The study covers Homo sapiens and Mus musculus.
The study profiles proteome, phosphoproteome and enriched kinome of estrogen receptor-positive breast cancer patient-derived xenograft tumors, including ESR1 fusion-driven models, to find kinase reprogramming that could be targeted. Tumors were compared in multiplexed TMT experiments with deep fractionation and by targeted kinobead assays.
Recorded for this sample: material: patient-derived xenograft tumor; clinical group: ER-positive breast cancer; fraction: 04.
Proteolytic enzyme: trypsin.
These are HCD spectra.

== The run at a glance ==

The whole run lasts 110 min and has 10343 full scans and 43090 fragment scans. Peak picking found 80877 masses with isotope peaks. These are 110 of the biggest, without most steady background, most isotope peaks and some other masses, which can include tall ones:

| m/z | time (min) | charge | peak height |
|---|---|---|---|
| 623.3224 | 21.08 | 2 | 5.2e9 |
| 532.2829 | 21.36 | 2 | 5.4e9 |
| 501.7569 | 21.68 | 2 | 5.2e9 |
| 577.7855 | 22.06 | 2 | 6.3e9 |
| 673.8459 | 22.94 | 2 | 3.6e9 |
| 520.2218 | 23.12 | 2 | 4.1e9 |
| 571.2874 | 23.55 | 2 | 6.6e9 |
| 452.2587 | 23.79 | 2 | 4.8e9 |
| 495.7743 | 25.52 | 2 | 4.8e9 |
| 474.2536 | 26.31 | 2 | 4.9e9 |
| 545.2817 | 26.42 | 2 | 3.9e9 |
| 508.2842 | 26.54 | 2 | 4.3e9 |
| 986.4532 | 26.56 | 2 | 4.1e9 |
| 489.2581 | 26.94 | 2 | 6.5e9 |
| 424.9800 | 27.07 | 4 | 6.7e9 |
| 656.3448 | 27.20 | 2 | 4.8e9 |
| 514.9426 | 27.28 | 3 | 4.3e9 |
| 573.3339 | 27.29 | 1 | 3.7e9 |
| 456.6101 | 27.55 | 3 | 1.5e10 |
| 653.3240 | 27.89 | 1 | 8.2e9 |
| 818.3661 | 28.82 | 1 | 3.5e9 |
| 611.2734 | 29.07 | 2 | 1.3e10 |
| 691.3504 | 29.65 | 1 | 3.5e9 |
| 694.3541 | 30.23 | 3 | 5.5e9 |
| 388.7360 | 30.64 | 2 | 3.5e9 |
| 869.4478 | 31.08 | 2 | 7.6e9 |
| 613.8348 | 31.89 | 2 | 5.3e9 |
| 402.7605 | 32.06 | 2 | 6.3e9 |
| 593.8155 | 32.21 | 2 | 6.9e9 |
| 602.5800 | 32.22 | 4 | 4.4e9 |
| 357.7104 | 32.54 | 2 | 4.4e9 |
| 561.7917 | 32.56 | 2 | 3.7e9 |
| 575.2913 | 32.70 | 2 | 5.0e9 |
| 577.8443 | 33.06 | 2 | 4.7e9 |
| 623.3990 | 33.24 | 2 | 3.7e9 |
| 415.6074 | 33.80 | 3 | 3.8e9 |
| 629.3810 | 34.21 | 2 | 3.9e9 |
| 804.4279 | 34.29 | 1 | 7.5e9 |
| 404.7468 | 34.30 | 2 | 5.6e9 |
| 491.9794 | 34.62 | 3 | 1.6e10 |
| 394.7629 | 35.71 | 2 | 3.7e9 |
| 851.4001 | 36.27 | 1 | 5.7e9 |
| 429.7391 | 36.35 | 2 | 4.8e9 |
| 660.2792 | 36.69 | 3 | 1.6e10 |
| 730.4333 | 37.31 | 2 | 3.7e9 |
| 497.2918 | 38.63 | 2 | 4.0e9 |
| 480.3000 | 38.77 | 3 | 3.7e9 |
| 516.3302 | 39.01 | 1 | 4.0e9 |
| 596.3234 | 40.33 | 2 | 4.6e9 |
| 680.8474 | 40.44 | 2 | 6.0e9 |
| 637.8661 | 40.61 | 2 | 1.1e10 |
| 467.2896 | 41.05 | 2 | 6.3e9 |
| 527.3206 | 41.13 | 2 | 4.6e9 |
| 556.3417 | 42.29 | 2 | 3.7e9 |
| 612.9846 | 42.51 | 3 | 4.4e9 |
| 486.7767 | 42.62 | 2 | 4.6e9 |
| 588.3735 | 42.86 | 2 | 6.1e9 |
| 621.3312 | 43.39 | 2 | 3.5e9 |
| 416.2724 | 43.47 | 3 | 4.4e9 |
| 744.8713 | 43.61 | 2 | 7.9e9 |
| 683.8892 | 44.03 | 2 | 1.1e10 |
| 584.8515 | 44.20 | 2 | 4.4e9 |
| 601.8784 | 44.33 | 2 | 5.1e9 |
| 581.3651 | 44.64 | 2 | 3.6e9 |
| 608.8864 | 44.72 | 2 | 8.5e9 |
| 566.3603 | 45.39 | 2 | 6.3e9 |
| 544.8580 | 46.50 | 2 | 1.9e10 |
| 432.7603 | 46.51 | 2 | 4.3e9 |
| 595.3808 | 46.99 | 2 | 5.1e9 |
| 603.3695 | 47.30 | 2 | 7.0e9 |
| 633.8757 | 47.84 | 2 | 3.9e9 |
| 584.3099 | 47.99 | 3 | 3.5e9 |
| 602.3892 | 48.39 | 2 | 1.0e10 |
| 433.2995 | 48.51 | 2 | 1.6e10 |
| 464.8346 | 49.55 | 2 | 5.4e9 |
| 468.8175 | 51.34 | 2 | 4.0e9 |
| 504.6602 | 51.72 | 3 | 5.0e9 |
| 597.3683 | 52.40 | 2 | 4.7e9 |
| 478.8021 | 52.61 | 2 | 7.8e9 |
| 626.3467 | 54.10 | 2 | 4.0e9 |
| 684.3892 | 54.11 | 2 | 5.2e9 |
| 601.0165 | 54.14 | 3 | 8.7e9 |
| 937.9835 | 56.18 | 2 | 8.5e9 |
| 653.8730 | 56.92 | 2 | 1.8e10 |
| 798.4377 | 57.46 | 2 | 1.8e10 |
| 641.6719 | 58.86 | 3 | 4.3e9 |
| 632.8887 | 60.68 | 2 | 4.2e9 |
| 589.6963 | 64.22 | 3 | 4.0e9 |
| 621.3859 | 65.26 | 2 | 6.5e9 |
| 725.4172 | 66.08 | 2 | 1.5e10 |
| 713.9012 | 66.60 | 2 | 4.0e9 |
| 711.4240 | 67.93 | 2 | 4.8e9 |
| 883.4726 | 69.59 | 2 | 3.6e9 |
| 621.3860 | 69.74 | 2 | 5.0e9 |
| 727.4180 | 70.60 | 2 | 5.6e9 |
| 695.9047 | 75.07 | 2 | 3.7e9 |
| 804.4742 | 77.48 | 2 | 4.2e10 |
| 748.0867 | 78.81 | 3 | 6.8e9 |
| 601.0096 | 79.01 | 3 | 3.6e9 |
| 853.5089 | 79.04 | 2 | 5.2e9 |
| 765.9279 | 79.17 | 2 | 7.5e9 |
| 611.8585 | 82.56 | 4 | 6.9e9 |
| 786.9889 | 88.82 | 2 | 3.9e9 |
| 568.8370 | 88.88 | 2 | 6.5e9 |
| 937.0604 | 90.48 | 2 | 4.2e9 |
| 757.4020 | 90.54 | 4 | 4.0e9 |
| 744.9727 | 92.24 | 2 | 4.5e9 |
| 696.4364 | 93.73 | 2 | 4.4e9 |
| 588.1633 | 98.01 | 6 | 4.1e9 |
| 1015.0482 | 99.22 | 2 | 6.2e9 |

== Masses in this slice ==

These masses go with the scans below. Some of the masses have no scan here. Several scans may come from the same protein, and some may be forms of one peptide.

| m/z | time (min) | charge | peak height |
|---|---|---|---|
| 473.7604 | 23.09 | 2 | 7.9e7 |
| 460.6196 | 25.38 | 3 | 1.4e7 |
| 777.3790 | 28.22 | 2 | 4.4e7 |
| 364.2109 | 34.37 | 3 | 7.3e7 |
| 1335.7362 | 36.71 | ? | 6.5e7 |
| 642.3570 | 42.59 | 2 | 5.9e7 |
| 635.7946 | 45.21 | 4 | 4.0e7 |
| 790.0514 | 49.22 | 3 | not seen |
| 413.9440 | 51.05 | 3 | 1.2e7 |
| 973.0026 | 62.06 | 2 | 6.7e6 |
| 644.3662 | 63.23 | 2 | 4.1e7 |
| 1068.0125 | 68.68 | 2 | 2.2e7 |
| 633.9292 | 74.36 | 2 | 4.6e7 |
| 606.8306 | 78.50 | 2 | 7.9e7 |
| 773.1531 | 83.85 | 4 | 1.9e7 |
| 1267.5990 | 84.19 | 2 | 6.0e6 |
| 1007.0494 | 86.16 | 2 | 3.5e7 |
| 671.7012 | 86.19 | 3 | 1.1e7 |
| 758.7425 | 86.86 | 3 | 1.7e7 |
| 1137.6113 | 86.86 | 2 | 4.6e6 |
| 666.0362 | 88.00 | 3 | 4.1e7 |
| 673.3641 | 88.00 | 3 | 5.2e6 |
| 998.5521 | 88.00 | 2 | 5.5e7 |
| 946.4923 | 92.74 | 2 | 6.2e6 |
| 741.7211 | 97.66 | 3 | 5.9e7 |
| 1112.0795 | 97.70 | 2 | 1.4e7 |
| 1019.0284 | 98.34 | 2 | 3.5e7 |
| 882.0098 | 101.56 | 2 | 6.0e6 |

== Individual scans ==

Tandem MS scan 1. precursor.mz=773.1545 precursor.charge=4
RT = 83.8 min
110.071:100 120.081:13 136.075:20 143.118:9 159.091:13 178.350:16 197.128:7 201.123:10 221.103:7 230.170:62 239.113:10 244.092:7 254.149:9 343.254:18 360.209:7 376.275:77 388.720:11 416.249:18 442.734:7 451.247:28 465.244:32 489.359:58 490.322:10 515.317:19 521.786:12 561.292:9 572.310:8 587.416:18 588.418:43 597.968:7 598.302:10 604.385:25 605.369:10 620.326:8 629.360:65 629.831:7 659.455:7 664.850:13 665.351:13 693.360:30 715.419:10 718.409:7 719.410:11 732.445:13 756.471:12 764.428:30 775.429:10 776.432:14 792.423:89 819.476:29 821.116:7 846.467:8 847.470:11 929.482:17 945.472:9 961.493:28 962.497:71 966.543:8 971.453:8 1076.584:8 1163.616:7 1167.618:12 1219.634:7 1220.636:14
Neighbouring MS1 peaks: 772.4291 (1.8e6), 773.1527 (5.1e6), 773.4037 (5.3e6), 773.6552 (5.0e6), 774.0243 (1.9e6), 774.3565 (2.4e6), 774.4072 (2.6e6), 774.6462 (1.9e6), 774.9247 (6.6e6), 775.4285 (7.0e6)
Leading candidate: [TMT6plex]-WVNYHLTNAGWHTISNFSQDIK[TMT6plex] (confident)
From: Plastin-1 (PLS1, Q14651, Homo sapiens)
Peaks accounted for:
376.28	y1
489.36	y2
604.39	y3
732.45	y4
819.48	y5
966.54	y6
1167.62	y8
416.25	b1
515.32	b2
629.36	b3
792.42	b4
929.48	b5
465.24	b5(2+)
521.79	b6(2+)
572.31	b7(2+)
664.85	b9(2+)
693.36	b10(2+)
715.42	y4-NH3
620.33	b8-H2O(2+)
764.43	a4
201.12	IS internal
221.10	HT-H2O internal
239.11	HT internal
244.09	QD internal
110.07	Imm-H
120.08	Imm-F
136.08	Imm-Y
159.09	Imm-W
230.17	intact tag
665.35	b9(2+) M+1

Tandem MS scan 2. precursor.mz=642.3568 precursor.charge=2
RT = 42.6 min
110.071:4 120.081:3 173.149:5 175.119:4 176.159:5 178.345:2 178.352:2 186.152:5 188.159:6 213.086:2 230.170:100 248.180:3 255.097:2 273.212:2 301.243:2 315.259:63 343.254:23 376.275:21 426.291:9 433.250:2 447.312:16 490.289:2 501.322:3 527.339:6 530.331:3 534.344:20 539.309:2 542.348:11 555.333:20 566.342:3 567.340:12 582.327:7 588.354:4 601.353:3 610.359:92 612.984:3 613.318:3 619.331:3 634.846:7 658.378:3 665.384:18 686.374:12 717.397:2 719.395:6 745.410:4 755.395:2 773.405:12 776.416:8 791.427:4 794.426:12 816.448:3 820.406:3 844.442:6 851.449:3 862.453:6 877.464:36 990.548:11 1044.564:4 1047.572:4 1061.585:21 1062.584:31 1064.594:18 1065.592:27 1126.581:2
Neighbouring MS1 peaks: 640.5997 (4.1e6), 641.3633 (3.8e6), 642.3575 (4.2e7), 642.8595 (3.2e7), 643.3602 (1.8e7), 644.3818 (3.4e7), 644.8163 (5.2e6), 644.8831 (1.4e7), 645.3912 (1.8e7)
Leading candidate: [TMT6plex]-IM[Oxidation]EMSAK[TMT6plex] (confident)
From: 4-trimethylaminobutyraldehyde dehydrogenase (ALDH9A1, P49189, Homo sapiens)
Peaks accounted for:
376.28	y1
447.31	y2
534.34	y3
665.38	y4
794.43	y5
343.25	b1
490.29	b2
619.33	b3
776.42	y5-H2O
877.46	y6-CH4SO
426.29	b2-CH4SO
555.33	b3-CH4SO
686.37	b4-CH4SO
773.41	b5-CH4SO
844.44	b6-CH4SO
315.26	a1
610.36	precursor-CH4SO(2+)
230.17	intact tag

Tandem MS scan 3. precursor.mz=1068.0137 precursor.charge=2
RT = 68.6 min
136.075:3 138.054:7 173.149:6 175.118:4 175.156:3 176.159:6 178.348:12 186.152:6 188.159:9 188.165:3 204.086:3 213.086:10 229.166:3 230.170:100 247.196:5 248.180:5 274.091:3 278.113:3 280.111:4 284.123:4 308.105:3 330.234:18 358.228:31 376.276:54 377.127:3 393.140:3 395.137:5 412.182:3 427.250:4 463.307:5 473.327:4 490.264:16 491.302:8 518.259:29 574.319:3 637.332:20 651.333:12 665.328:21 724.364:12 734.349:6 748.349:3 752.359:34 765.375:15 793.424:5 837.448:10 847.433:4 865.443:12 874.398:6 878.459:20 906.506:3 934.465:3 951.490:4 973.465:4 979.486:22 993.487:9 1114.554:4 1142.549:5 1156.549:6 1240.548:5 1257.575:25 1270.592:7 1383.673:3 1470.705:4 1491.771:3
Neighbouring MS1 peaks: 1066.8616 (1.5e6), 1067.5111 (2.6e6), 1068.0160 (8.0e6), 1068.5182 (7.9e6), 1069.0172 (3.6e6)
Leading candidate: [TMT6plex]-QC[Carbamidomethyl]FSLNYDLNC[Carbamidomethyl]DK[TMT6plex] (confident)
From: Mitofusin-2 (MFN2, O95140, Homo sapiens)
Peaks accounted for:
376.28	y1
491.30	y2
651.33	y3
765.38	y4
878.46	y5
993.49	y6
1156.55	y7
1270.59	y8
1383.67	y9
1470.71	y10
358.23	b1
518.26	b2
665.33	b3
752.36	b4
865.44	b5
979.49	b6
1142.55	b7
1257.58	b8
748.35	y4-NH3
734.35	b4-H2O
847.43	b5-H2O
1240.55	b8-NH3
330.23	a1
490.26	a2
637.33	a3
724.36	a4
837.45	a5
951.49	a6
1114.55	a7
278.11	NY internal
280.11	C[Carbamidomethyl]F-CO internal
308.11	C[Carbamidomethyl]F internal
377.13	C[Carbamidomethyl]FS-H2O internal
393.14	NYD internal
395.14	C[Carbamidomethyl]FS internal
136.08	Imm-Y
230.17	intact tag

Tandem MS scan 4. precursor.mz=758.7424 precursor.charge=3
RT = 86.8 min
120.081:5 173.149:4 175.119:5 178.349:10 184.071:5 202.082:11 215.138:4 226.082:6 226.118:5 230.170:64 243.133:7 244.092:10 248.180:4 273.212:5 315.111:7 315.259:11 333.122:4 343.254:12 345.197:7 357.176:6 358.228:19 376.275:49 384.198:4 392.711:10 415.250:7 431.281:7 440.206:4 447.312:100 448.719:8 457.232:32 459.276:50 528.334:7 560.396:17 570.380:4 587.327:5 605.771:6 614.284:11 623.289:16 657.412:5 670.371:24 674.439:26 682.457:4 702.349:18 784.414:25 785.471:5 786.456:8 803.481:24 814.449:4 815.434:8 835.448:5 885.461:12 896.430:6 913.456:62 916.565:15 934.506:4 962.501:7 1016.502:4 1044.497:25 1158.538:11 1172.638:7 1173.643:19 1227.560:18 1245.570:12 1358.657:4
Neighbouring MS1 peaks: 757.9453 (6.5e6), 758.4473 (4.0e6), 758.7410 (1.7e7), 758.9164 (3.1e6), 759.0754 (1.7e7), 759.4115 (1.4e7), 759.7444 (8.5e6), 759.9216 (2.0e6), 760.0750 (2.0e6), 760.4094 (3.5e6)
Leading candidate: [TMT6plex]-QTPNNEMNSLLENIAK[TMT6plex] (confident)
From: Mediator of RNA polymerase II transcription subunit 12 (MED12, Q93074, Homo sapiens)
Peaks accounted for:
376.28	y1
447.31	y2
560.40	y3
674.44	y4
803.48	y5
916.57	y6
358.23	b1
459.28	b2
670.37	b4
784.41	b5
913.46	b6
1044.50	b7
1158.54	b8
1245.57	b9
1358.66	b10
657.41	y4-NH3
785.47	y5-H2O
786.46	y5-NH3
896.43	b6-NH3
1227.56	b9-H2O
431.28	a2
528.33	a3
885.46	a6
1016.50	a7
184.07	NS-H2O internal
202.08	NS internal
215.14	LE-CO internal
226.08	NE-H2O internal
243.13	LE internal
244.09	NE internal
315.11	MNS-H2O internal
333.12	MNS internal
357.18	LEN internal
230.17	intact tag

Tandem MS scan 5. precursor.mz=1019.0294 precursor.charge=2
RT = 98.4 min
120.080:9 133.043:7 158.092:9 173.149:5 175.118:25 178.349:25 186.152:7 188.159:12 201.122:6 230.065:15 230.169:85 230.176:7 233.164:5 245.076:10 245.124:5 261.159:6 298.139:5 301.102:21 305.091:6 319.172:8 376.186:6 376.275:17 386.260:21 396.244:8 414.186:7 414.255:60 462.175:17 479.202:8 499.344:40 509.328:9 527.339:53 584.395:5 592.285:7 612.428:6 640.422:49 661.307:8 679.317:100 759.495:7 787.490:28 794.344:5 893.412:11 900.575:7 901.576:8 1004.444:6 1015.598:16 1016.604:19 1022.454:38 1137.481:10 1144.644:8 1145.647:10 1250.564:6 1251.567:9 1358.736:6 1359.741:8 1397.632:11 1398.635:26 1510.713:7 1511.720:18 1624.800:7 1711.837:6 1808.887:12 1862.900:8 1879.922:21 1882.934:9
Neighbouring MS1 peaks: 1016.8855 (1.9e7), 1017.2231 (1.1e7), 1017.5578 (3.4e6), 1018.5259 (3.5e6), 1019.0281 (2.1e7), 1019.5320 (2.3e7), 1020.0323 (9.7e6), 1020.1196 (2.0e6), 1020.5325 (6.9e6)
Leading candidate: [TMT6plex]-PSIIFIDEVDSLC[Carbamidomethyl]GSR (confident)
From: Vacuolar protein sorting-associated protein 4A (VPS4A, Q9UN37, Homo sapiens)
Peaks accounted for:
175.12	y1
319.17	y3
479.20	y4
592.29	y5
679.32	y6
794.34	y7
893.41	y8
1022.45	y9
1137.48	y10
1250.56	y11
1397.63	y12
1510.71	y13
414.26	b2
527.34	b3
640.42	b4
787.49	b5
900.58	b6
1015.60	b7
1144.64	b8
1358.74	b10
158.09	y1-NH3
245.12	y2-NH3
462.18	y4-NH3
661.31	y6-H2O
1004.44	y9-H2O
396.24	b2-H2O
509.33	b3-H2O
386.26	a2
499.34	a3
612.43	a4
759.50	a5
201.12	SI internal
233.16	IF-CO internal
245.08	DE internal
261.16	IF internal
305.09	C[Carbamidomethyl]GS internal
376.19	FID internal
120.08	Imm-F
133.04	Imm-C(cam)
230.17	intact tag
901.58	b6 M+1
1016.60	b7 M+1
1145.65	b8 M+1
1251.57	y11 M+1
1359.74	b10 M+1

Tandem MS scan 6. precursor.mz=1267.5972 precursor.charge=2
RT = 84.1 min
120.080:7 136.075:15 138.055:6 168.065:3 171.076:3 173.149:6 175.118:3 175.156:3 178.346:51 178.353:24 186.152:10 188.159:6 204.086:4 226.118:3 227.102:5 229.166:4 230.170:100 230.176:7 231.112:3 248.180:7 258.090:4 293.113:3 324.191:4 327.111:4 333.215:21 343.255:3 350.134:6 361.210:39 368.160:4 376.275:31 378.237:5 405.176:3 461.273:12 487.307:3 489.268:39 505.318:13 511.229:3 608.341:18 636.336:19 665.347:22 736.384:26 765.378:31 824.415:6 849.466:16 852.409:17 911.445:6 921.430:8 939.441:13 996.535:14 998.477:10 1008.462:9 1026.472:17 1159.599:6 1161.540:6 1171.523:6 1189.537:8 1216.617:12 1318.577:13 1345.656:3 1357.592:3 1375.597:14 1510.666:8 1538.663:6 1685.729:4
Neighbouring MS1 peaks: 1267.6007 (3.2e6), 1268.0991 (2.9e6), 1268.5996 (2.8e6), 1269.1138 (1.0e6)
Leading candidate: [TMT6plex]-MQFESSSYEGYFLAC[Carbamidomethyl]EK[TMT6plex] (confident)
From: Interleukin-18 (IL18, Q14116, Homo sapiens)
Peaks accounted for:
376.28	y1
505.32	y2
665.35	y3
736.38	y4
849.47	y5
996.54	y6
1159.60	y7
1216.62	y8
1345.66	y9
361.21	b1
489.27	b2
636.34	b3
765.38	b4
852.41	b5
939.44	b6
1026.47	b7
1189.54	b8
1318.58	b9
1375.60	b10
1538.66	b11
1685.73	b12
487.31	y2-H2O
921.43	b6-H2O
1008.46	b7-H2O
1171.52	b8-H2O
1357.59	b10-H2O
333.22	a1
461.27	a2
608.34	a3
824.42	a5
911.45	a6
998.48	a7
1161.54	a8
1510.67	a11
293.11	YE internal
350.13	YEG internal
368.16	GYF internal
405.18	QFE internal
120.08	Imm-F
136.08	Imm-Y
230.17	intact tag

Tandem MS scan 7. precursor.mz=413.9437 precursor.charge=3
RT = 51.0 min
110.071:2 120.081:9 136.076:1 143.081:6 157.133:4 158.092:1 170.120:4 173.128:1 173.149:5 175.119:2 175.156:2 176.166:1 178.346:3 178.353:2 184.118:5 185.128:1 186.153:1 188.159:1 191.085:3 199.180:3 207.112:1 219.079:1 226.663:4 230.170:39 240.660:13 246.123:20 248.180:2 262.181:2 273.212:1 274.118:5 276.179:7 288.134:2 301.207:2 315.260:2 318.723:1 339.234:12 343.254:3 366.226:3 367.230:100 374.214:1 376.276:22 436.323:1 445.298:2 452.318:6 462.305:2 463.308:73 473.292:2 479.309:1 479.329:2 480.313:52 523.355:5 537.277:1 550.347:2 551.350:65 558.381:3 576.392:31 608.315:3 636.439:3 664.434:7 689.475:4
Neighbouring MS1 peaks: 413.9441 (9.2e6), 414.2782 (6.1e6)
Leading candidate: [TMT6plex]-HLAILSK[TMT6plex] (confident)
From: Thioredoxin domain-containing protein 9 (TXNDC9, O14530, Homo sapiens)
Peaks accounted for:
376.28	y1
463.31	y2
576.39	y3
689.48	y4
367.23	b1
184.12	b1(2+)
480.31	b2
240.66	b2(2+)
551.35	b3
276.18	b3(2+)
664.43	b4
445.30	y2-H2O
558.38	y3-H2O
462.31	b2-H2O
339.23	a1
452.32	a2
523.36	a3
636.44	a4
157.13	LA-CO internal
185.13	LA internal
110.07	Imm-H
230.17	intact tag

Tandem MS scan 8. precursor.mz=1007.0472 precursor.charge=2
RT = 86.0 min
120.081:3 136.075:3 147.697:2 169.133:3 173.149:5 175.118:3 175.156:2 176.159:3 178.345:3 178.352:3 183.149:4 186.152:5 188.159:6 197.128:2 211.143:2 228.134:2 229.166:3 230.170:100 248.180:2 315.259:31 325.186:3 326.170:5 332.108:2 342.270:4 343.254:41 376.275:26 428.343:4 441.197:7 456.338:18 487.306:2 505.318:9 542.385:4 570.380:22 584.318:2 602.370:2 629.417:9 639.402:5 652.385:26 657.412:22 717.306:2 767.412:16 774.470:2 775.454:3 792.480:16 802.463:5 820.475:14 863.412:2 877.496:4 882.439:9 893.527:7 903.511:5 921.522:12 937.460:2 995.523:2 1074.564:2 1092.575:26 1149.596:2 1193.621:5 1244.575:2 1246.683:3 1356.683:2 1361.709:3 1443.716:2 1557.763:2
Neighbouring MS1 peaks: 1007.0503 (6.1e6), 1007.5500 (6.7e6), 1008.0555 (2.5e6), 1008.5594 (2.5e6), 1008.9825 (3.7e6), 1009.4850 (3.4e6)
Leading candidate: [TMT6plex]-ILNSYTPIDDFEK[TMT6plex] (confident)
From: Unconventional myosin-Vc (MYO5C, Q9NQX4, Homo sapiens)
Peaks accounted for:
376.28	y1
505.32	y2
652.39	y3
767.41	y4
882.44	y5
995.52	y6
1092.58	y7
1193.62	y8
1356.68	y9
1443.72	y10
1557.76	y11
343.25	b1
456.34	b2
570.38	b3
657.41	b4
820.48	b5
921.52	b6
1246.68	b9
1361.71	b10
487.31	y2-H2O
1074.56	y7-H2O
639.40	b4-H2O
802.46	b5-H2O
903.51	b6-H2O
315.26	a1
428.34	a2
542.39	a3
629.42	a4
792.48	a5
893.53	a6
183.15	PI-CO internal
211.14	PI internal
228.13	LN internal
326.17	PID internal
441.20	PIDD internal
717.31	PIDDFE internal
120.08	Imm-F
136.08	Imm-Y
230.17	intact tag

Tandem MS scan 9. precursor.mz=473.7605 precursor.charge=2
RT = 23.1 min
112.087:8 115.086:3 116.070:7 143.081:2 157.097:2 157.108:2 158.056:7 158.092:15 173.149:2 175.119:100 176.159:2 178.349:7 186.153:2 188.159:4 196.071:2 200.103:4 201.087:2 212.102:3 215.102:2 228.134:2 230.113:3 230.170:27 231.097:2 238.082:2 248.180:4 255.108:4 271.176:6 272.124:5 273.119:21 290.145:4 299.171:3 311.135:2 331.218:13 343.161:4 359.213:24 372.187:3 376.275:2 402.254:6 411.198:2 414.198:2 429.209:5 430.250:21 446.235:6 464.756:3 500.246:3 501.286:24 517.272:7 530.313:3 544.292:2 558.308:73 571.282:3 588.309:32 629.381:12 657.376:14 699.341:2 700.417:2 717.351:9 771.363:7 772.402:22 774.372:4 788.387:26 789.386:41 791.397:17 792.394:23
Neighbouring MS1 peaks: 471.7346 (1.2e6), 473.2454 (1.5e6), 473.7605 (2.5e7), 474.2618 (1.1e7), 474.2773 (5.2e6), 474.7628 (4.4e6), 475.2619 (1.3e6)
Leading candidate: [TMT6plex]-EAAGVDR (confident)
From: Uncharacterized protein C1orf122 (C1orf122, Q6ZSJ8, Homo sapiens) (or a close relative)
Peaks accounted for:
175.12	y1
290.15	y2
446.24	y4
517.27	y5
588.31	y6
359.21	b1
430.25	b2
501.29	b3
558.31	b4
657.38	b5
772.40	b6
157.11	y1-H2O
158.09	y1-NH3
273.12	y2-NH3
372.19	y3-NH3
429.21	y4-NH3
500.25	y5-NH3
571.28	y6-NH3
331.22	a1
402.25	a2
530.31	a4
629.38	a5
464.76	precursor-H2O(2+)
115.09	AA-CO internal
143.08	AA internal
157.10	GV internal
200.10	AAG internal
215.10	VD internal
228.13	AGV internal
272.12	GVD internal
299.17	AAGV internal
343.16	AGVD internal
112.09	Imm-R-NH3
230.17	intact tag

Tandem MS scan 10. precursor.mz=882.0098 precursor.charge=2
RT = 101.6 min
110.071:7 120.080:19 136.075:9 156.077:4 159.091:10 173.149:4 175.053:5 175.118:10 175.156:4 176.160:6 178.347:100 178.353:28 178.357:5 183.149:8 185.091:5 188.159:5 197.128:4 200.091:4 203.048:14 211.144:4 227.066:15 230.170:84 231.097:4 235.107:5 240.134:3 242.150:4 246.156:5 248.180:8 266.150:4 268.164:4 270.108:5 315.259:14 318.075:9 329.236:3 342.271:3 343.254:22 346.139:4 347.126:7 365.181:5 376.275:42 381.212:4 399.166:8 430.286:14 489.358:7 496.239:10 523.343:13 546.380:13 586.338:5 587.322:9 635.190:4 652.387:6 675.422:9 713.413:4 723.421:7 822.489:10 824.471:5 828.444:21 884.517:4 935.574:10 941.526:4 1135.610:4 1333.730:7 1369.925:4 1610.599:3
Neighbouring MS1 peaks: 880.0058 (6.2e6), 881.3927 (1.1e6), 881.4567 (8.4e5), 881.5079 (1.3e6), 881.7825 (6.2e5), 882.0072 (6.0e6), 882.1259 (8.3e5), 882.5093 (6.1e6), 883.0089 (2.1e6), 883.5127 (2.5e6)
Leading candidate: [TMT6plex]-ISPWDLFEGLK[TMT6plex] (confident)
From: Mediator of RNA polymerase II transcription subunit 12 (MED12, Q93074, Homo sapiens)
Peaks accounted for:
376.28	y1
489.36	y2
546.38	y3
675.42	y4
822.49	y5
935.57	y6
1333.73	y9
343.25	b1
430.29	b2
713.41	b4
828.44	b5
941.53	b6
315.26	a1
399.17	PWD internal
120.08	Imm-F
159.09	Imm-W
230.17	intact tag

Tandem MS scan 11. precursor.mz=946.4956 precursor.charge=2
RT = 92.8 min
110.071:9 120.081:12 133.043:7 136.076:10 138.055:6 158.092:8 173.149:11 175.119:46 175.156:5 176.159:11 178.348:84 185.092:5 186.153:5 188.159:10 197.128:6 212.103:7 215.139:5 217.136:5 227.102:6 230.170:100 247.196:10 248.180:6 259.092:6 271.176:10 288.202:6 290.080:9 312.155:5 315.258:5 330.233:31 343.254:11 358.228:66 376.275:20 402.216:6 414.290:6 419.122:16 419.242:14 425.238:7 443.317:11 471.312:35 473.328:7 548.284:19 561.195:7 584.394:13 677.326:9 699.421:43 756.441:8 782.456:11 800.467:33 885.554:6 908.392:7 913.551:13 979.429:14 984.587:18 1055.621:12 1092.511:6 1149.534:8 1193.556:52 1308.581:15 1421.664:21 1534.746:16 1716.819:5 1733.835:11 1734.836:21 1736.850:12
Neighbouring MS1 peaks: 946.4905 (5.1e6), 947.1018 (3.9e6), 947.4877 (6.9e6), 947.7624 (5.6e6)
Leading candidate: [TMT6plex]-QLLDTIAAC[Carbamidomethyl]EEMLR (confident)
From: Uncharacterized protein C1orf122 (C1orf122, Q6ZSJ8, Homo sapiens) (or a close relative)
Peaks accounted for:
175.12	y1
288.20	y2
419.24	y3
548.28	y4
677.33	y5
908.39	y7
979.43	y8
1092.51	y9
1193.56	y10
1308.58	y11
1421.66	y12
1534.75	y13
358.23	b1
471.31	b2
584.39	b3
699.42	b4
800.47	b5
913.55	b6
984.59	b7
1055.62	b8
158.09	y1-NH3
271.18	y2-NH3
402.22	y3-NH3
782.46	b5-H2O
330.23	a1
443.32	a2
885.55	a6
197.13	TI-H2O internal
215.14	TI internal
259.09	EE internal
290.08	C[Carbamidomethyl]E internal
419.12	C[Carbamidomethyl]EE internal
133.04	Imm-C(cam)
230.17	intact tag

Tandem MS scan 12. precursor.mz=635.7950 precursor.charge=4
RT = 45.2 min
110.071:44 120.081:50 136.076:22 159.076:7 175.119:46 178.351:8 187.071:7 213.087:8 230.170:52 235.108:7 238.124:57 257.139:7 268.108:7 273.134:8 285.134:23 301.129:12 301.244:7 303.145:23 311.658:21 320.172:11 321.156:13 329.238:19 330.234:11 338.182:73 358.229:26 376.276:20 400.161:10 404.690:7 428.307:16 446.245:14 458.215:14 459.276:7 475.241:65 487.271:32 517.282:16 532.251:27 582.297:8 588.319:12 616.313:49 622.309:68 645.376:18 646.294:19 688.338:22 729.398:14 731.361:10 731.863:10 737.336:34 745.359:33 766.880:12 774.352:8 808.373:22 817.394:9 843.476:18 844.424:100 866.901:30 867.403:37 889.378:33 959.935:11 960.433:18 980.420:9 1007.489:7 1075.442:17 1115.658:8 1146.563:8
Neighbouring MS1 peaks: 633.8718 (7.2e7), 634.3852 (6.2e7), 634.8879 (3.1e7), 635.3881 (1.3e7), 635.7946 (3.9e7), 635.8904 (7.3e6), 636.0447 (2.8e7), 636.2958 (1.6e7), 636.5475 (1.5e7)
Leading candidate: [TMT6plex]-QEEIDYRPDGGAGDADFHYR (confident)
From: Chloride channel CLIC-like protein 1 (CLCC1, Q96S66, Homo sapiens)
Peaks accounted for:
175.12	y1
338.18	y2
475.24	y3
238.12	y3(2+)
622.31	y4
311.66	y4(2+)
737.34	y5
808.37	y6
404.69	y6(2+)
980.42	y8
358.23	b1
487.27	b2
616.31	b3
729.40	b4
844.42	b5
1007.49	b6
582.30	b7(2+)
688.34	b9(2+)
745.36	b11(2+)
866.90	b14(2+)
959.94	b16(2+)
320.17	y2-H2O
321.16	y2-NH3
458.22	y3-NH3
303.15	y4-NH3(2+)
1146.56	b7-NH3
330.23	a1
459.28	a2
588.32	a3
159.08	DA-CO internal
187.07	DA internal
213.09	PD internal
257.14	FH-CO internal
273.13	HY-CO internal
285.13	FH internal
301.13	HY internal
400.16	DFH internal
532.25	DYRP internal
110.07	Imm-H
120.08	Imm-F
136.08	Imm-Y
230.17	intact tag
867.40	b14(2+) M+1
960.43	b16(2+) M+1

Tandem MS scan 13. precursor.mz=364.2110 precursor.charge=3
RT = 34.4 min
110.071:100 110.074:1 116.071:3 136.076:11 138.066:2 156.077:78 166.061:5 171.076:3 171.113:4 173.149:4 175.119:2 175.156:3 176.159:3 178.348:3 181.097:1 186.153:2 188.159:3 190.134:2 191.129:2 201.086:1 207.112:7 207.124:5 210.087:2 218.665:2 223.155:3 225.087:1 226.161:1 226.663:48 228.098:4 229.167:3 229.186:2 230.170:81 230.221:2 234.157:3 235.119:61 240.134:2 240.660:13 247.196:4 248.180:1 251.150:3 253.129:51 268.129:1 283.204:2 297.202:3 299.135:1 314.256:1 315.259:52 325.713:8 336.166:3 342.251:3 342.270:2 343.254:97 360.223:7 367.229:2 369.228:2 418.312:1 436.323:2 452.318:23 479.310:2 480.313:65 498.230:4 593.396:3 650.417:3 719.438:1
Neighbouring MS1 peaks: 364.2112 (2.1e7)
Leading candidate: [TMT6plex]-LHLGSTPH (confident)
From: Vacuolar protein sorting-associated protein 4A (VPS4A, Q9UN37, Homo sapiens)
Peaks accounted for:
156.08	y1
253.13	y2
498.23	y5
343.25	b1
480.31	b2
240.66	b2(2+)
593.40	b3
297.20	b3(2+)
650.42	b4
325.71	b4(2+)
369.23	b5(2+)
138.07	y1-H2O
235.12	y2-H2O
336.17	y3-H2O
719.44	b5-H2O
360.22	b5-H2O(2+)
315.26	a1
452.32	a2
171.11	LG internal
223.16	HL-CO internal
251.15	HL internal
110.07	Imm-H
230.17	intact tag

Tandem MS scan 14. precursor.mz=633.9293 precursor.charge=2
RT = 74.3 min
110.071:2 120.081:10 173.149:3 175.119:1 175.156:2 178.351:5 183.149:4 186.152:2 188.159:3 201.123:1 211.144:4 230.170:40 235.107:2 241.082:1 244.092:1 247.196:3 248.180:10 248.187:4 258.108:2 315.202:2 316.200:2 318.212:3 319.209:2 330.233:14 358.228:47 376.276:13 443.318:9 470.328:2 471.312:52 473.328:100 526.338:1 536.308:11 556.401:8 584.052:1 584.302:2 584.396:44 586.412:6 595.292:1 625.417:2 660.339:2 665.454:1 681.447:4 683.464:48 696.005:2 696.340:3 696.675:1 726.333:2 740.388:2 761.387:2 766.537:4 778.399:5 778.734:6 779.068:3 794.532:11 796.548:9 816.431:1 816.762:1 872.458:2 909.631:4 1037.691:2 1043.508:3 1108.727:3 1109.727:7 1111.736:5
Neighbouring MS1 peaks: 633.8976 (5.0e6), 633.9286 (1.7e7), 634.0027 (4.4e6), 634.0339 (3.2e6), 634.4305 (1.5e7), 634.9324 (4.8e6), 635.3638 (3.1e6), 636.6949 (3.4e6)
Leading candidate: [TMT6plex]-QLLPLPK[TMT6plex] (fairly confident); or [TMT6plex]-QLLPIPK[TMT6plex] (doubtful)
I/L variants: identical fragment masses.
From: Mediator of RNA polymerase II transcription subunit 12 (MED12, Q93074, Homo sapiens) (or a close relative)
Peaks accounted for (first sequence):
376.28	y1
473.33	y2
586.41	y3
683.46	y4
796.55	y5
909.63	y6
358.23	b1
471.31	b2
584.40	b3
681.45	b4
794.53	b5
665.45	y4-H2O
330.23	a1
443.32	a2
556.40	a3
766.54	a5
625.42	precursor-NH3(2+)
183.15	LP-CO internal
211.14	LP internal
230.17	intact tag

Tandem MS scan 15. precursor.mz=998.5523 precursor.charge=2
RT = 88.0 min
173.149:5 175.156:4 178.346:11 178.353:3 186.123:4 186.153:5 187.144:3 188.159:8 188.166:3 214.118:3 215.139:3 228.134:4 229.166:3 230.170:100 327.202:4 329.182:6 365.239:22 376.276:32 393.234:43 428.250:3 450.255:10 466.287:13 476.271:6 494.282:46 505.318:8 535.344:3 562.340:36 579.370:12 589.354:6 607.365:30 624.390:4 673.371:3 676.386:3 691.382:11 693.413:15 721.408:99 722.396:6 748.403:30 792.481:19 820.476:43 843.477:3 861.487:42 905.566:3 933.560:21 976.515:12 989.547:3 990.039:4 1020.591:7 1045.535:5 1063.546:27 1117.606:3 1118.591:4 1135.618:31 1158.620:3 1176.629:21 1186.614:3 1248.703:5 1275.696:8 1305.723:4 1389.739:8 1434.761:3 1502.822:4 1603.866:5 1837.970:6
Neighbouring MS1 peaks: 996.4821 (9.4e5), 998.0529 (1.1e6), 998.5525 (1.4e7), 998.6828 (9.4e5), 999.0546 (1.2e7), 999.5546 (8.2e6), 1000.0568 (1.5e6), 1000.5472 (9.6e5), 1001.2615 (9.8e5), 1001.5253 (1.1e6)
Leading candidate: [TMT6plex]-YTLNVLSDLGEGEK[TMT6plex] (confident)
From: Plastin-1 (PLS1, Q14651, Homo sapiens)
Peaks accounted for:
376.28	y1
505.32	y2
562.34	y3
691.38	y4
748.40	y5
861.49	y6
976.52	y7
1063.55	y8
1176.63	y9
1275.70	y10
1389.74	y11
1502.82	y12
1603.87	y13
393.23	b1
494.28	b2
607.37	b3
721.41	b4
820.48	b5
933.56	b6
1020.59	b7
1135.62	b8
1248.70	b9
1305.72	b10
1434.76	b11
673.37	y4-H2O
843.48	y6-H2O
1045.54	y8-H2O
1158.62	y9-H2O
476.27	b2-H2O
589.35	b3-H2O
1117.61	b8-H2O
1118.59	b8-NH3
365.24	a1
466.29	a2
579.37	a3
693.41	a4
792.48	a5
905.57	a6
989.55	precursor-H2O(2+)
990.04	precursor-NH3(2+)
186.12	NV-CO internal
187.14	TL-CO internal
214.12	NV internal
215.14	TL internal
228.13	LN internal
327.20	LNV internal
329.18	TLN internal
428.25	TLNV internal
230.17	intact tag

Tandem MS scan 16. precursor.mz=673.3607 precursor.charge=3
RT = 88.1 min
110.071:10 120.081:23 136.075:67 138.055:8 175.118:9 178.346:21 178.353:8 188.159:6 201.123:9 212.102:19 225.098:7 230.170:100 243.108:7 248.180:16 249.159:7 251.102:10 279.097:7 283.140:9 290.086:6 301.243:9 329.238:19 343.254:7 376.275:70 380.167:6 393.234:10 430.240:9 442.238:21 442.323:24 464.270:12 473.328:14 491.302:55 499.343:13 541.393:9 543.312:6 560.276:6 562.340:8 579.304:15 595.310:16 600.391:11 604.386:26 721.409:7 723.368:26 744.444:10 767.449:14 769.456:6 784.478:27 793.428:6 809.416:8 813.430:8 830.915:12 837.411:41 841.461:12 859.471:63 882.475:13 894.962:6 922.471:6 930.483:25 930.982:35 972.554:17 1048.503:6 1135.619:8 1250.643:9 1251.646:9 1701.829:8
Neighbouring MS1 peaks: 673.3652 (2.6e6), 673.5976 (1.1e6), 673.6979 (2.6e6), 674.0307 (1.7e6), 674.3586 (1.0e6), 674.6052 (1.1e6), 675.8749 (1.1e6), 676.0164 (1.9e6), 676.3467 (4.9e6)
Leading candidate: unknown

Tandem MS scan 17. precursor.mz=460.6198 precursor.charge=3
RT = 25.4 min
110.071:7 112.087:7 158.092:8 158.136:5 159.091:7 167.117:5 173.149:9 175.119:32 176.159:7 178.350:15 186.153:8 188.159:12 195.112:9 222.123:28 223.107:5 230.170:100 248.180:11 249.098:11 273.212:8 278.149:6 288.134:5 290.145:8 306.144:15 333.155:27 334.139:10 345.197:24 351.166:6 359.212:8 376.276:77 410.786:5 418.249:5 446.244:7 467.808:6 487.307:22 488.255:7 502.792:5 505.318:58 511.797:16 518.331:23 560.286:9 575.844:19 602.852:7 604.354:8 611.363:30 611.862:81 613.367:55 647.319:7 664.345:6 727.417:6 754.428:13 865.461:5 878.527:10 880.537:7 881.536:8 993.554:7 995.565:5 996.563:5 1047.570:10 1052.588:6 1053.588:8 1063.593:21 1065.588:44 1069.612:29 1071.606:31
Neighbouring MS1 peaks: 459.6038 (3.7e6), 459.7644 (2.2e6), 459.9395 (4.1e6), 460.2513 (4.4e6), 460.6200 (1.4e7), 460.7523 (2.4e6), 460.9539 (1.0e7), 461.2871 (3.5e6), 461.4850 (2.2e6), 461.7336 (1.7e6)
Leading candidate: no reliable match

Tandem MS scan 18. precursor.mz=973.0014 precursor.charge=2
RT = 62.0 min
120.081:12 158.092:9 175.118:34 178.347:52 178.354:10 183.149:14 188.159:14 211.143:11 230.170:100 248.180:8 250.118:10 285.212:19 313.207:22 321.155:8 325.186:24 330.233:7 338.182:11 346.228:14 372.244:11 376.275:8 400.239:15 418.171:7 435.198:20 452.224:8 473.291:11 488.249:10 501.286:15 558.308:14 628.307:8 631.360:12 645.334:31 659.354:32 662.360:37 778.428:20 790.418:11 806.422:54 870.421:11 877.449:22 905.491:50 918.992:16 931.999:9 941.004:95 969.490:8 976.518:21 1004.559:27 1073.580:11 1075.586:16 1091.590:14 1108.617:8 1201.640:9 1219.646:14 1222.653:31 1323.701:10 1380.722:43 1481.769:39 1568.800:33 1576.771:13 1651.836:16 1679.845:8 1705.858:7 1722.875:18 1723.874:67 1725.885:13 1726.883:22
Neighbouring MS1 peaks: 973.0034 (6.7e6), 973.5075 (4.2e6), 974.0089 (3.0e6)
Leading candidate: [TMT6plex]-M[Oxidation]STGTFVVSQPLNYR (confident)
From: 4-trimethylaminobutyraldehyde dehydrogenase (ALDH9A1, P49189, Homo sapiens)
Peaks accounted for:
175.12	y1
338.18	y2
452.22	y3
662.36	y5
790.42	y6
877.45	y7
976.52	y8
1075.59	y9
1222.65	y10
1323.70	y11
1481.77	y13
1568.80	y14
870.42	b6
969.49	b7
158.09	y1-NH3
321.16	y2-NH3
435.20	y3-NH3
645.33	y5-NH3
400.24	b2-CH4SO
501.29	b3-CH4SO
558.31	b4-CH4SO
659.35	b5-CH4SO
806.42	b6-CH4SO
905.49	b7-CH4SO
1004.56	b8-CH4SO
1091.59	b9-CH4SO
1219.65	b10-CH4SO
941.00	precursor-CH4SO(2+)
325.19	PLN internal
488.25	PLNY internal
120.08	Imm-F
230.17	intact tag

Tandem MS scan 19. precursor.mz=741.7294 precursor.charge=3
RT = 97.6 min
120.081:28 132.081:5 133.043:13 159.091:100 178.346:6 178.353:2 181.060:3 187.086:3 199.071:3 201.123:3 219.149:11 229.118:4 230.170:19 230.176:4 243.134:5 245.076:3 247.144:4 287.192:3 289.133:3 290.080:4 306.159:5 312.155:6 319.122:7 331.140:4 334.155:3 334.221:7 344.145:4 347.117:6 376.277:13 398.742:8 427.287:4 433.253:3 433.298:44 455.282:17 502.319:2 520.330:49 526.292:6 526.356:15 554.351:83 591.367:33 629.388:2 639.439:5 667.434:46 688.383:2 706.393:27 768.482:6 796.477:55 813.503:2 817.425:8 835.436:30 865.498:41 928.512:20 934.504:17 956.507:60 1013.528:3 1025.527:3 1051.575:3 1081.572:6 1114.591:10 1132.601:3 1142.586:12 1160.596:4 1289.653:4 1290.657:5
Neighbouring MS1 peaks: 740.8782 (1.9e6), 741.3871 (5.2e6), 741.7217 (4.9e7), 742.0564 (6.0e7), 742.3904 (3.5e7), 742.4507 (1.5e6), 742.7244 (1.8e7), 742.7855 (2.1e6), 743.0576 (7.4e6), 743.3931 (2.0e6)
Leading candidate: [TMT6plex]-GPAVIEC[Carbamidomethyl]WFVEDASGK[TMT6plex] (fairly confident)
From: Tapasin (TAPBP, O15533, Homo sapiens)
Peaks accounted for:
376.28	y1
433.30	y2
520.33	y3
591.37	y4
706.39	y5
835.44	y6
934.50	y7
1081.57	y8
287.19	b1
455.28	b3
554.35	b4
667.43	b5
796.48	b6
956.51	b7
1142.59	b8
1289.65	b9
502.32	y3-H2O
688.38	y5-H2O
817.43	y6-H2O
427.29	a3
526.36	a4
639.44	a5
768.48	a6
928.51	a7
1114.59	a8
201.12	VE-CO internal
219.15	FV-CO internal
229.12	VE internal
243.13	IE internal
245.08	ED internal
247.14	FV internal
290.08	EC[Carbamidomethyl] internal
306.16	WF-CO internal
319.12	C[Carbamidomethyl]W-CO internal
334.16	WF internal
344.15	VED internal
347.12	C[Carbamidomethyl]W internal
120.08	Imm-F
133.04	Imm-C(cam)
159.09	Imm-W
230.17	intact tag
1290.66	b9 M+1

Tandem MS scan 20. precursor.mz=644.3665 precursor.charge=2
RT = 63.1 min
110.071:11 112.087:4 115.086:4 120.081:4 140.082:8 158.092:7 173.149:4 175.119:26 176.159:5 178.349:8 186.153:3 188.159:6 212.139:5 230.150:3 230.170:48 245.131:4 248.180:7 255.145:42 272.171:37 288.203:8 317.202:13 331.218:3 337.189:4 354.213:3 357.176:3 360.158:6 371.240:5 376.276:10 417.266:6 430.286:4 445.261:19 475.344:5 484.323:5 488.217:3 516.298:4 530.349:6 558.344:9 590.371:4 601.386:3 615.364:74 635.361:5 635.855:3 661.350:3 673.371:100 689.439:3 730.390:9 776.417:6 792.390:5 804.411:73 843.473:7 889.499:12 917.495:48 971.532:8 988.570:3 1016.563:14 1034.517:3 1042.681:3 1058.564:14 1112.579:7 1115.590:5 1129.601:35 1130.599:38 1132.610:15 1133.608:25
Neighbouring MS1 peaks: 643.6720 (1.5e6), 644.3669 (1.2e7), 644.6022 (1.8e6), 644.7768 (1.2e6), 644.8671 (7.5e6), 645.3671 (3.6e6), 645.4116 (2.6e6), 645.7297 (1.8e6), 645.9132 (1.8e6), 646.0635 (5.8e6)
Leading candidate: [TMT6plex]-SQIDMLVPR (confident)
From: Mitofusin-2 (MFN2, O95140, Homo sapiens)
Peaks accounted for:
175.12	y1
272.17	y2
371.24	y3
484.32	y4
615.36	y5
730.39	y6
843.47	y7
971.53	y8
317.20	b1
445.26	b2
558.34	b3
673.37	b4
804.41	b5
917.50	b6
1016.56	b7
158.09	y1-NH3
255.15	y2-NH3
354.21	y3-NH3
417.27	a2
530.35	a3
776.42	a5
889.50	a6
988.57	a7
635.36	precursor-H2O(2+)
635.86	precursor-NH3(2+)
245.13	ML internal
357.18	QID internal
360.16	IDM internal
488.22	QIDM internal
112.09	Imm-R-NH3
230.17	intact tag

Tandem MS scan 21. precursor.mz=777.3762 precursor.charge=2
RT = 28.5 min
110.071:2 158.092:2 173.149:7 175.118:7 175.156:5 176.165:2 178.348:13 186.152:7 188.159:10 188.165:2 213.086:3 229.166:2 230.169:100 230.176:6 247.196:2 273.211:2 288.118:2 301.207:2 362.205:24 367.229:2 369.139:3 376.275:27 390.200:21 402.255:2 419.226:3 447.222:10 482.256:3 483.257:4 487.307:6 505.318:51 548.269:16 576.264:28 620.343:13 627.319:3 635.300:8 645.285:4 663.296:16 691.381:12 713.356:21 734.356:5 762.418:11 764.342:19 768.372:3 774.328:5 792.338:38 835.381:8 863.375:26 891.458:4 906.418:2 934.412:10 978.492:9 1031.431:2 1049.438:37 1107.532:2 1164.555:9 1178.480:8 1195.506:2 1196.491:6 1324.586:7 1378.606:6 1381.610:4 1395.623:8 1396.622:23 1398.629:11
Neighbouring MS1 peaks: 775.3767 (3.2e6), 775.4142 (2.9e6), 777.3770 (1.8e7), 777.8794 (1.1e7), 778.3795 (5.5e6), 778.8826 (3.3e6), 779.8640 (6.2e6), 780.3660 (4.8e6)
Leading candidate: [TMT6plex]-C[Carbamidomethyl]GESEAADEK[TMT6plex] (confident)
From: Mediator of RNA polymerase II transcription subunit 12 (MED12, Q93074, Homo sapiens)
Peaks accounted for:
376.28	y1
505.32	y2
620.34	y3
691.38	y4
762.42	y5
891.46	y6
978.49	y7
1107.53	y8
1164.56	y9
390.20	b1
447.22	b2
576.26	b3
663.30	b4
792.34	b5
863.38	b6
934.41	b7
1049.44	b8
1178.48	b9
487.31	y2-H2O
645.29	b4-H2O
774.33	b5-H2O
1031.43	b8-H2O
362.21	a1
419.23	a2
548.27	a3
635.30	a4
764.34	a5
835.38	a6
906.42	a7
768.37	precursor-H2O(2+)
288.12	SEA internal
230.17	intact tag

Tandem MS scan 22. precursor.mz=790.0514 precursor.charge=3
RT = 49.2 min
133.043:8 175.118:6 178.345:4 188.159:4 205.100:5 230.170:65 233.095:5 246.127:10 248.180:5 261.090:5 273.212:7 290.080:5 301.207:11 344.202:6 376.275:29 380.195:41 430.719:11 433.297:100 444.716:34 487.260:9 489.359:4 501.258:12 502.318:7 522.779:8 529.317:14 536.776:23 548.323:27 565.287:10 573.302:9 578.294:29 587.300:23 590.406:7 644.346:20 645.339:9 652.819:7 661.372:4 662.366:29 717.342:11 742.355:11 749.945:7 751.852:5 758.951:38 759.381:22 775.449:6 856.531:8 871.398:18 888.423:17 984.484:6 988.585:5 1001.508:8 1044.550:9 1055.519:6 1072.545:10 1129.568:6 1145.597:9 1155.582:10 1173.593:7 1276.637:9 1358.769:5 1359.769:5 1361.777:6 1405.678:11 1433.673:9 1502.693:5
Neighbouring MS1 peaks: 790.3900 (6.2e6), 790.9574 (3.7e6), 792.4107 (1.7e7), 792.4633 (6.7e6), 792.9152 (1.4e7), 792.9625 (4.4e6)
Leading candidate: [TMT6plex]-EREDEIATMEC[Carbamidomethyl]INN[Deamidated]GK[TMT6plex] (confident)
From: 4-trimethylaminobutyraldehyde dehydrogenase (ALDH9A1, P49189, Homo sapiens)
Peaks accounted for:
376.28	y1
433.30	y2
548.32	y3
662.37	y4
775.45	y5
759.38	b4
380.20	b4(2+)
888.42	b5
444.72	b5(2+)
1001.51	b6
501.26	b6(2+)
1072.55	b7
536.78	b7(2+)
1173.59	b8
587.30	b8(2+)
652.82	b9(2+)
1433.67	b10
717.34	b10(2+)
645.34	y4-NH3
742.36	b4-NH3
871.40	b5-NH3
984.48	b6-NH3
1055.52	b7-NH3
1155.58	b8-H2O
578.29	b8-H2O(2+)
1044.55	a7
1145.60	a8
1405.68	a10
205.10	TM-CO internal
233.10	TM internal
261.09	ME internal
290.08	EC[Carbamidomethyl] internal
133.04	Imm-C(cam)
230.17	intact tag

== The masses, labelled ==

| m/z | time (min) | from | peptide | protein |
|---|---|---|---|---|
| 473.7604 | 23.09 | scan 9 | [TMT6plex]-EAAGVDR | C1orf122 (or a close relative) |
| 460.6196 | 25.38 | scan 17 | no label | - |
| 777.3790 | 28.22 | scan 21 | [TMT6plex]-C[Carbamidomethyl]GESEAADEK[TMT6plex] | MED12 |
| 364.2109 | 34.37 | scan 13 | [TMT6plex]-LHLGSTPH | VPS4A |
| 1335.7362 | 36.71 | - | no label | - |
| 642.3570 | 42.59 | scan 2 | [TMT6plex]-IM[Oxidation]EMSAK[TMT6plex] | ALDH9A1 |
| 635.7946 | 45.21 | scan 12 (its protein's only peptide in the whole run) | [TMT6plex]-QEEIDYRPDGGAGDADFHYR | CLCC1 (rests on one peptide) |
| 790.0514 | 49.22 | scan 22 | [TMT6plex]-EREDEIATMEC[Carbamidomethyl]INN[Deamidated]GK[TMT6plex] | ALDH9A1 |
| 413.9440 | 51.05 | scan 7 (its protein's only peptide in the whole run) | [TMT6plex]-HLAILSK[TMT6plex] | TXNDC9 (rests on one peptide) |
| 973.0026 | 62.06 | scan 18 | [TMT6plex]-M[Oxidation]STGTFVVSQPLNYR | ALDH9A1 |
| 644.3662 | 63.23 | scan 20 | [TMT6plex]-SQIDMLVPR | MFN2 |
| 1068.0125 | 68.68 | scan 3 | [TMT6plex]-QC[Carbamidomethyl]FSLNYDLNC[Carbamidomethyl]DK[TMT6plex] | MFN2 |
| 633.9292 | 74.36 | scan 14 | [TMT6plex]-QLLPLPK[TMT6plex] | MED12 (or a close relative) |
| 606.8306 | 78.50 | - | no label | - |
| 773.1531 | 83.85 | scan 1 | [TMT6plex]-WVNYHLTNAGWHTISNFSQDIK[TMT6plex] | PLS1 |
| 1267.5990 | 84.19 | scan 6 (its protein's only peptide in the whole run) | [TMT6plex]-MQFESSSYEGYFLAC[Carbamidomethyl]EK[TMT6plex] | IL18 (rests on one peptide) |
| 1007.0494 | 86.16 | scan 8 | [TMT6plex]-ILNSYTPIDDFEK[TMT6plex] | MYO5C |
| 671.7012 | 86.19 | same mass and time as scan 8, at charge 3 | [TMT6plex]-ILNSYTPIDDFEK[TMT6plex] | MYO5C |
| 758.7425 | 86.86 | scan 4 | [TMT6plex]-QTPNNEMNSLLENIAK[TMT6plex] | MED12 |
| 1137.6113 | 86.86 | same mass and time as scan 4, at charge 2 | [TMT6plex]-QTPNNEMNSLLENIAK[TMT6plex] | MED12 |
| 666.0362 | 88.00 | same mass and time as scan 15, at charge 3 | [TMT6plex]-YTLNVLSDLGEGEK[TMT6plex] | PLS1 |
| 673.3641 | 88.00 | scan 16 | no label | - |
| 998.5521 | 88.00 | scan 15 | [TMT6plex]-YTLNVLSDLGEGEK[TMT6plex] | PLS1 |
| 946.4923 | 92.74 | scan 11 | [TMT6plex]-QLLDTIAAC[Carbamidomethyl]EEMLR | C1orf122 (or a close relative) |
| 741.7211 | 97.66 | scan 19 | [TMT6plex]-GPAVIEC[Carbamidomethyl]WFVEDASGK[TMT6plex] | TAPBP |
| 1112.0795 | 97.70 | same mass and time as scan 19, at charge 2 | [TMT6plex]-GPAVIEC[Carbamidomethyl]WFVEDASGK[TMT6plex] | TAPBP |
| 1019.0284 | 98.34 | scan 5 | [TMT6plex]-PSIIFIDEVDSLC[Carbamidomethyl]GSR | VPS4A |
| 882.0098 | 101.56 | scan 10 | [TMT6plex]-ISPWDLFEGLK[TMT6plex] | MED12 |

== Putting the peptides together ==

- Scans 1 and 15: 2 peptides of Plastin-1 (PLS1, Q14651, Homo sapiens). These scans cover residues 275-296 and 503-516 of its 629 residues.
- Scans 2, 18 and 22: 3 peptides of 4-trimethylaminobutyraldehyde dehydrogenase (ALDH9A1, P49189, Homo sapiens). These scans cover residues 1-15, 86-101 and 240-246 of its 494 residues.
- Scans 3 and 20: 2 peptides of Mitofusin-2 (MFN2, O95140, Homo sapiens). These scans cover residues 511-532 of its 757 residues.
- Scans 4, 10, 14 and 21: 4 peptides of Mediator of RNA polymerase II transcription subunit 12 (MED12, Q93074, Homo sapiens). These scans cover residues 541-550, 1369-1384, 1637-1643 and 1685-1695 of its 2177 residues. 1 of the peptides could also come from a close relative.
- Scans 5 and 13: 2 peptides of Vacuolar protein sorting-associated protein 4A (VPS4A, Q9UN37, Homo sapiens). These scans cover residues 221-236 and 305-312 of its 437 residues.
- Scans 9 and 11: 2 peptides of Uncharacterized protein C1orf122 (C1orf122, Q6ZSJ8, Homo sapiens). These scans cover residues 13-19 and 53-66 of its 110 residues. Each could also come from a close relative.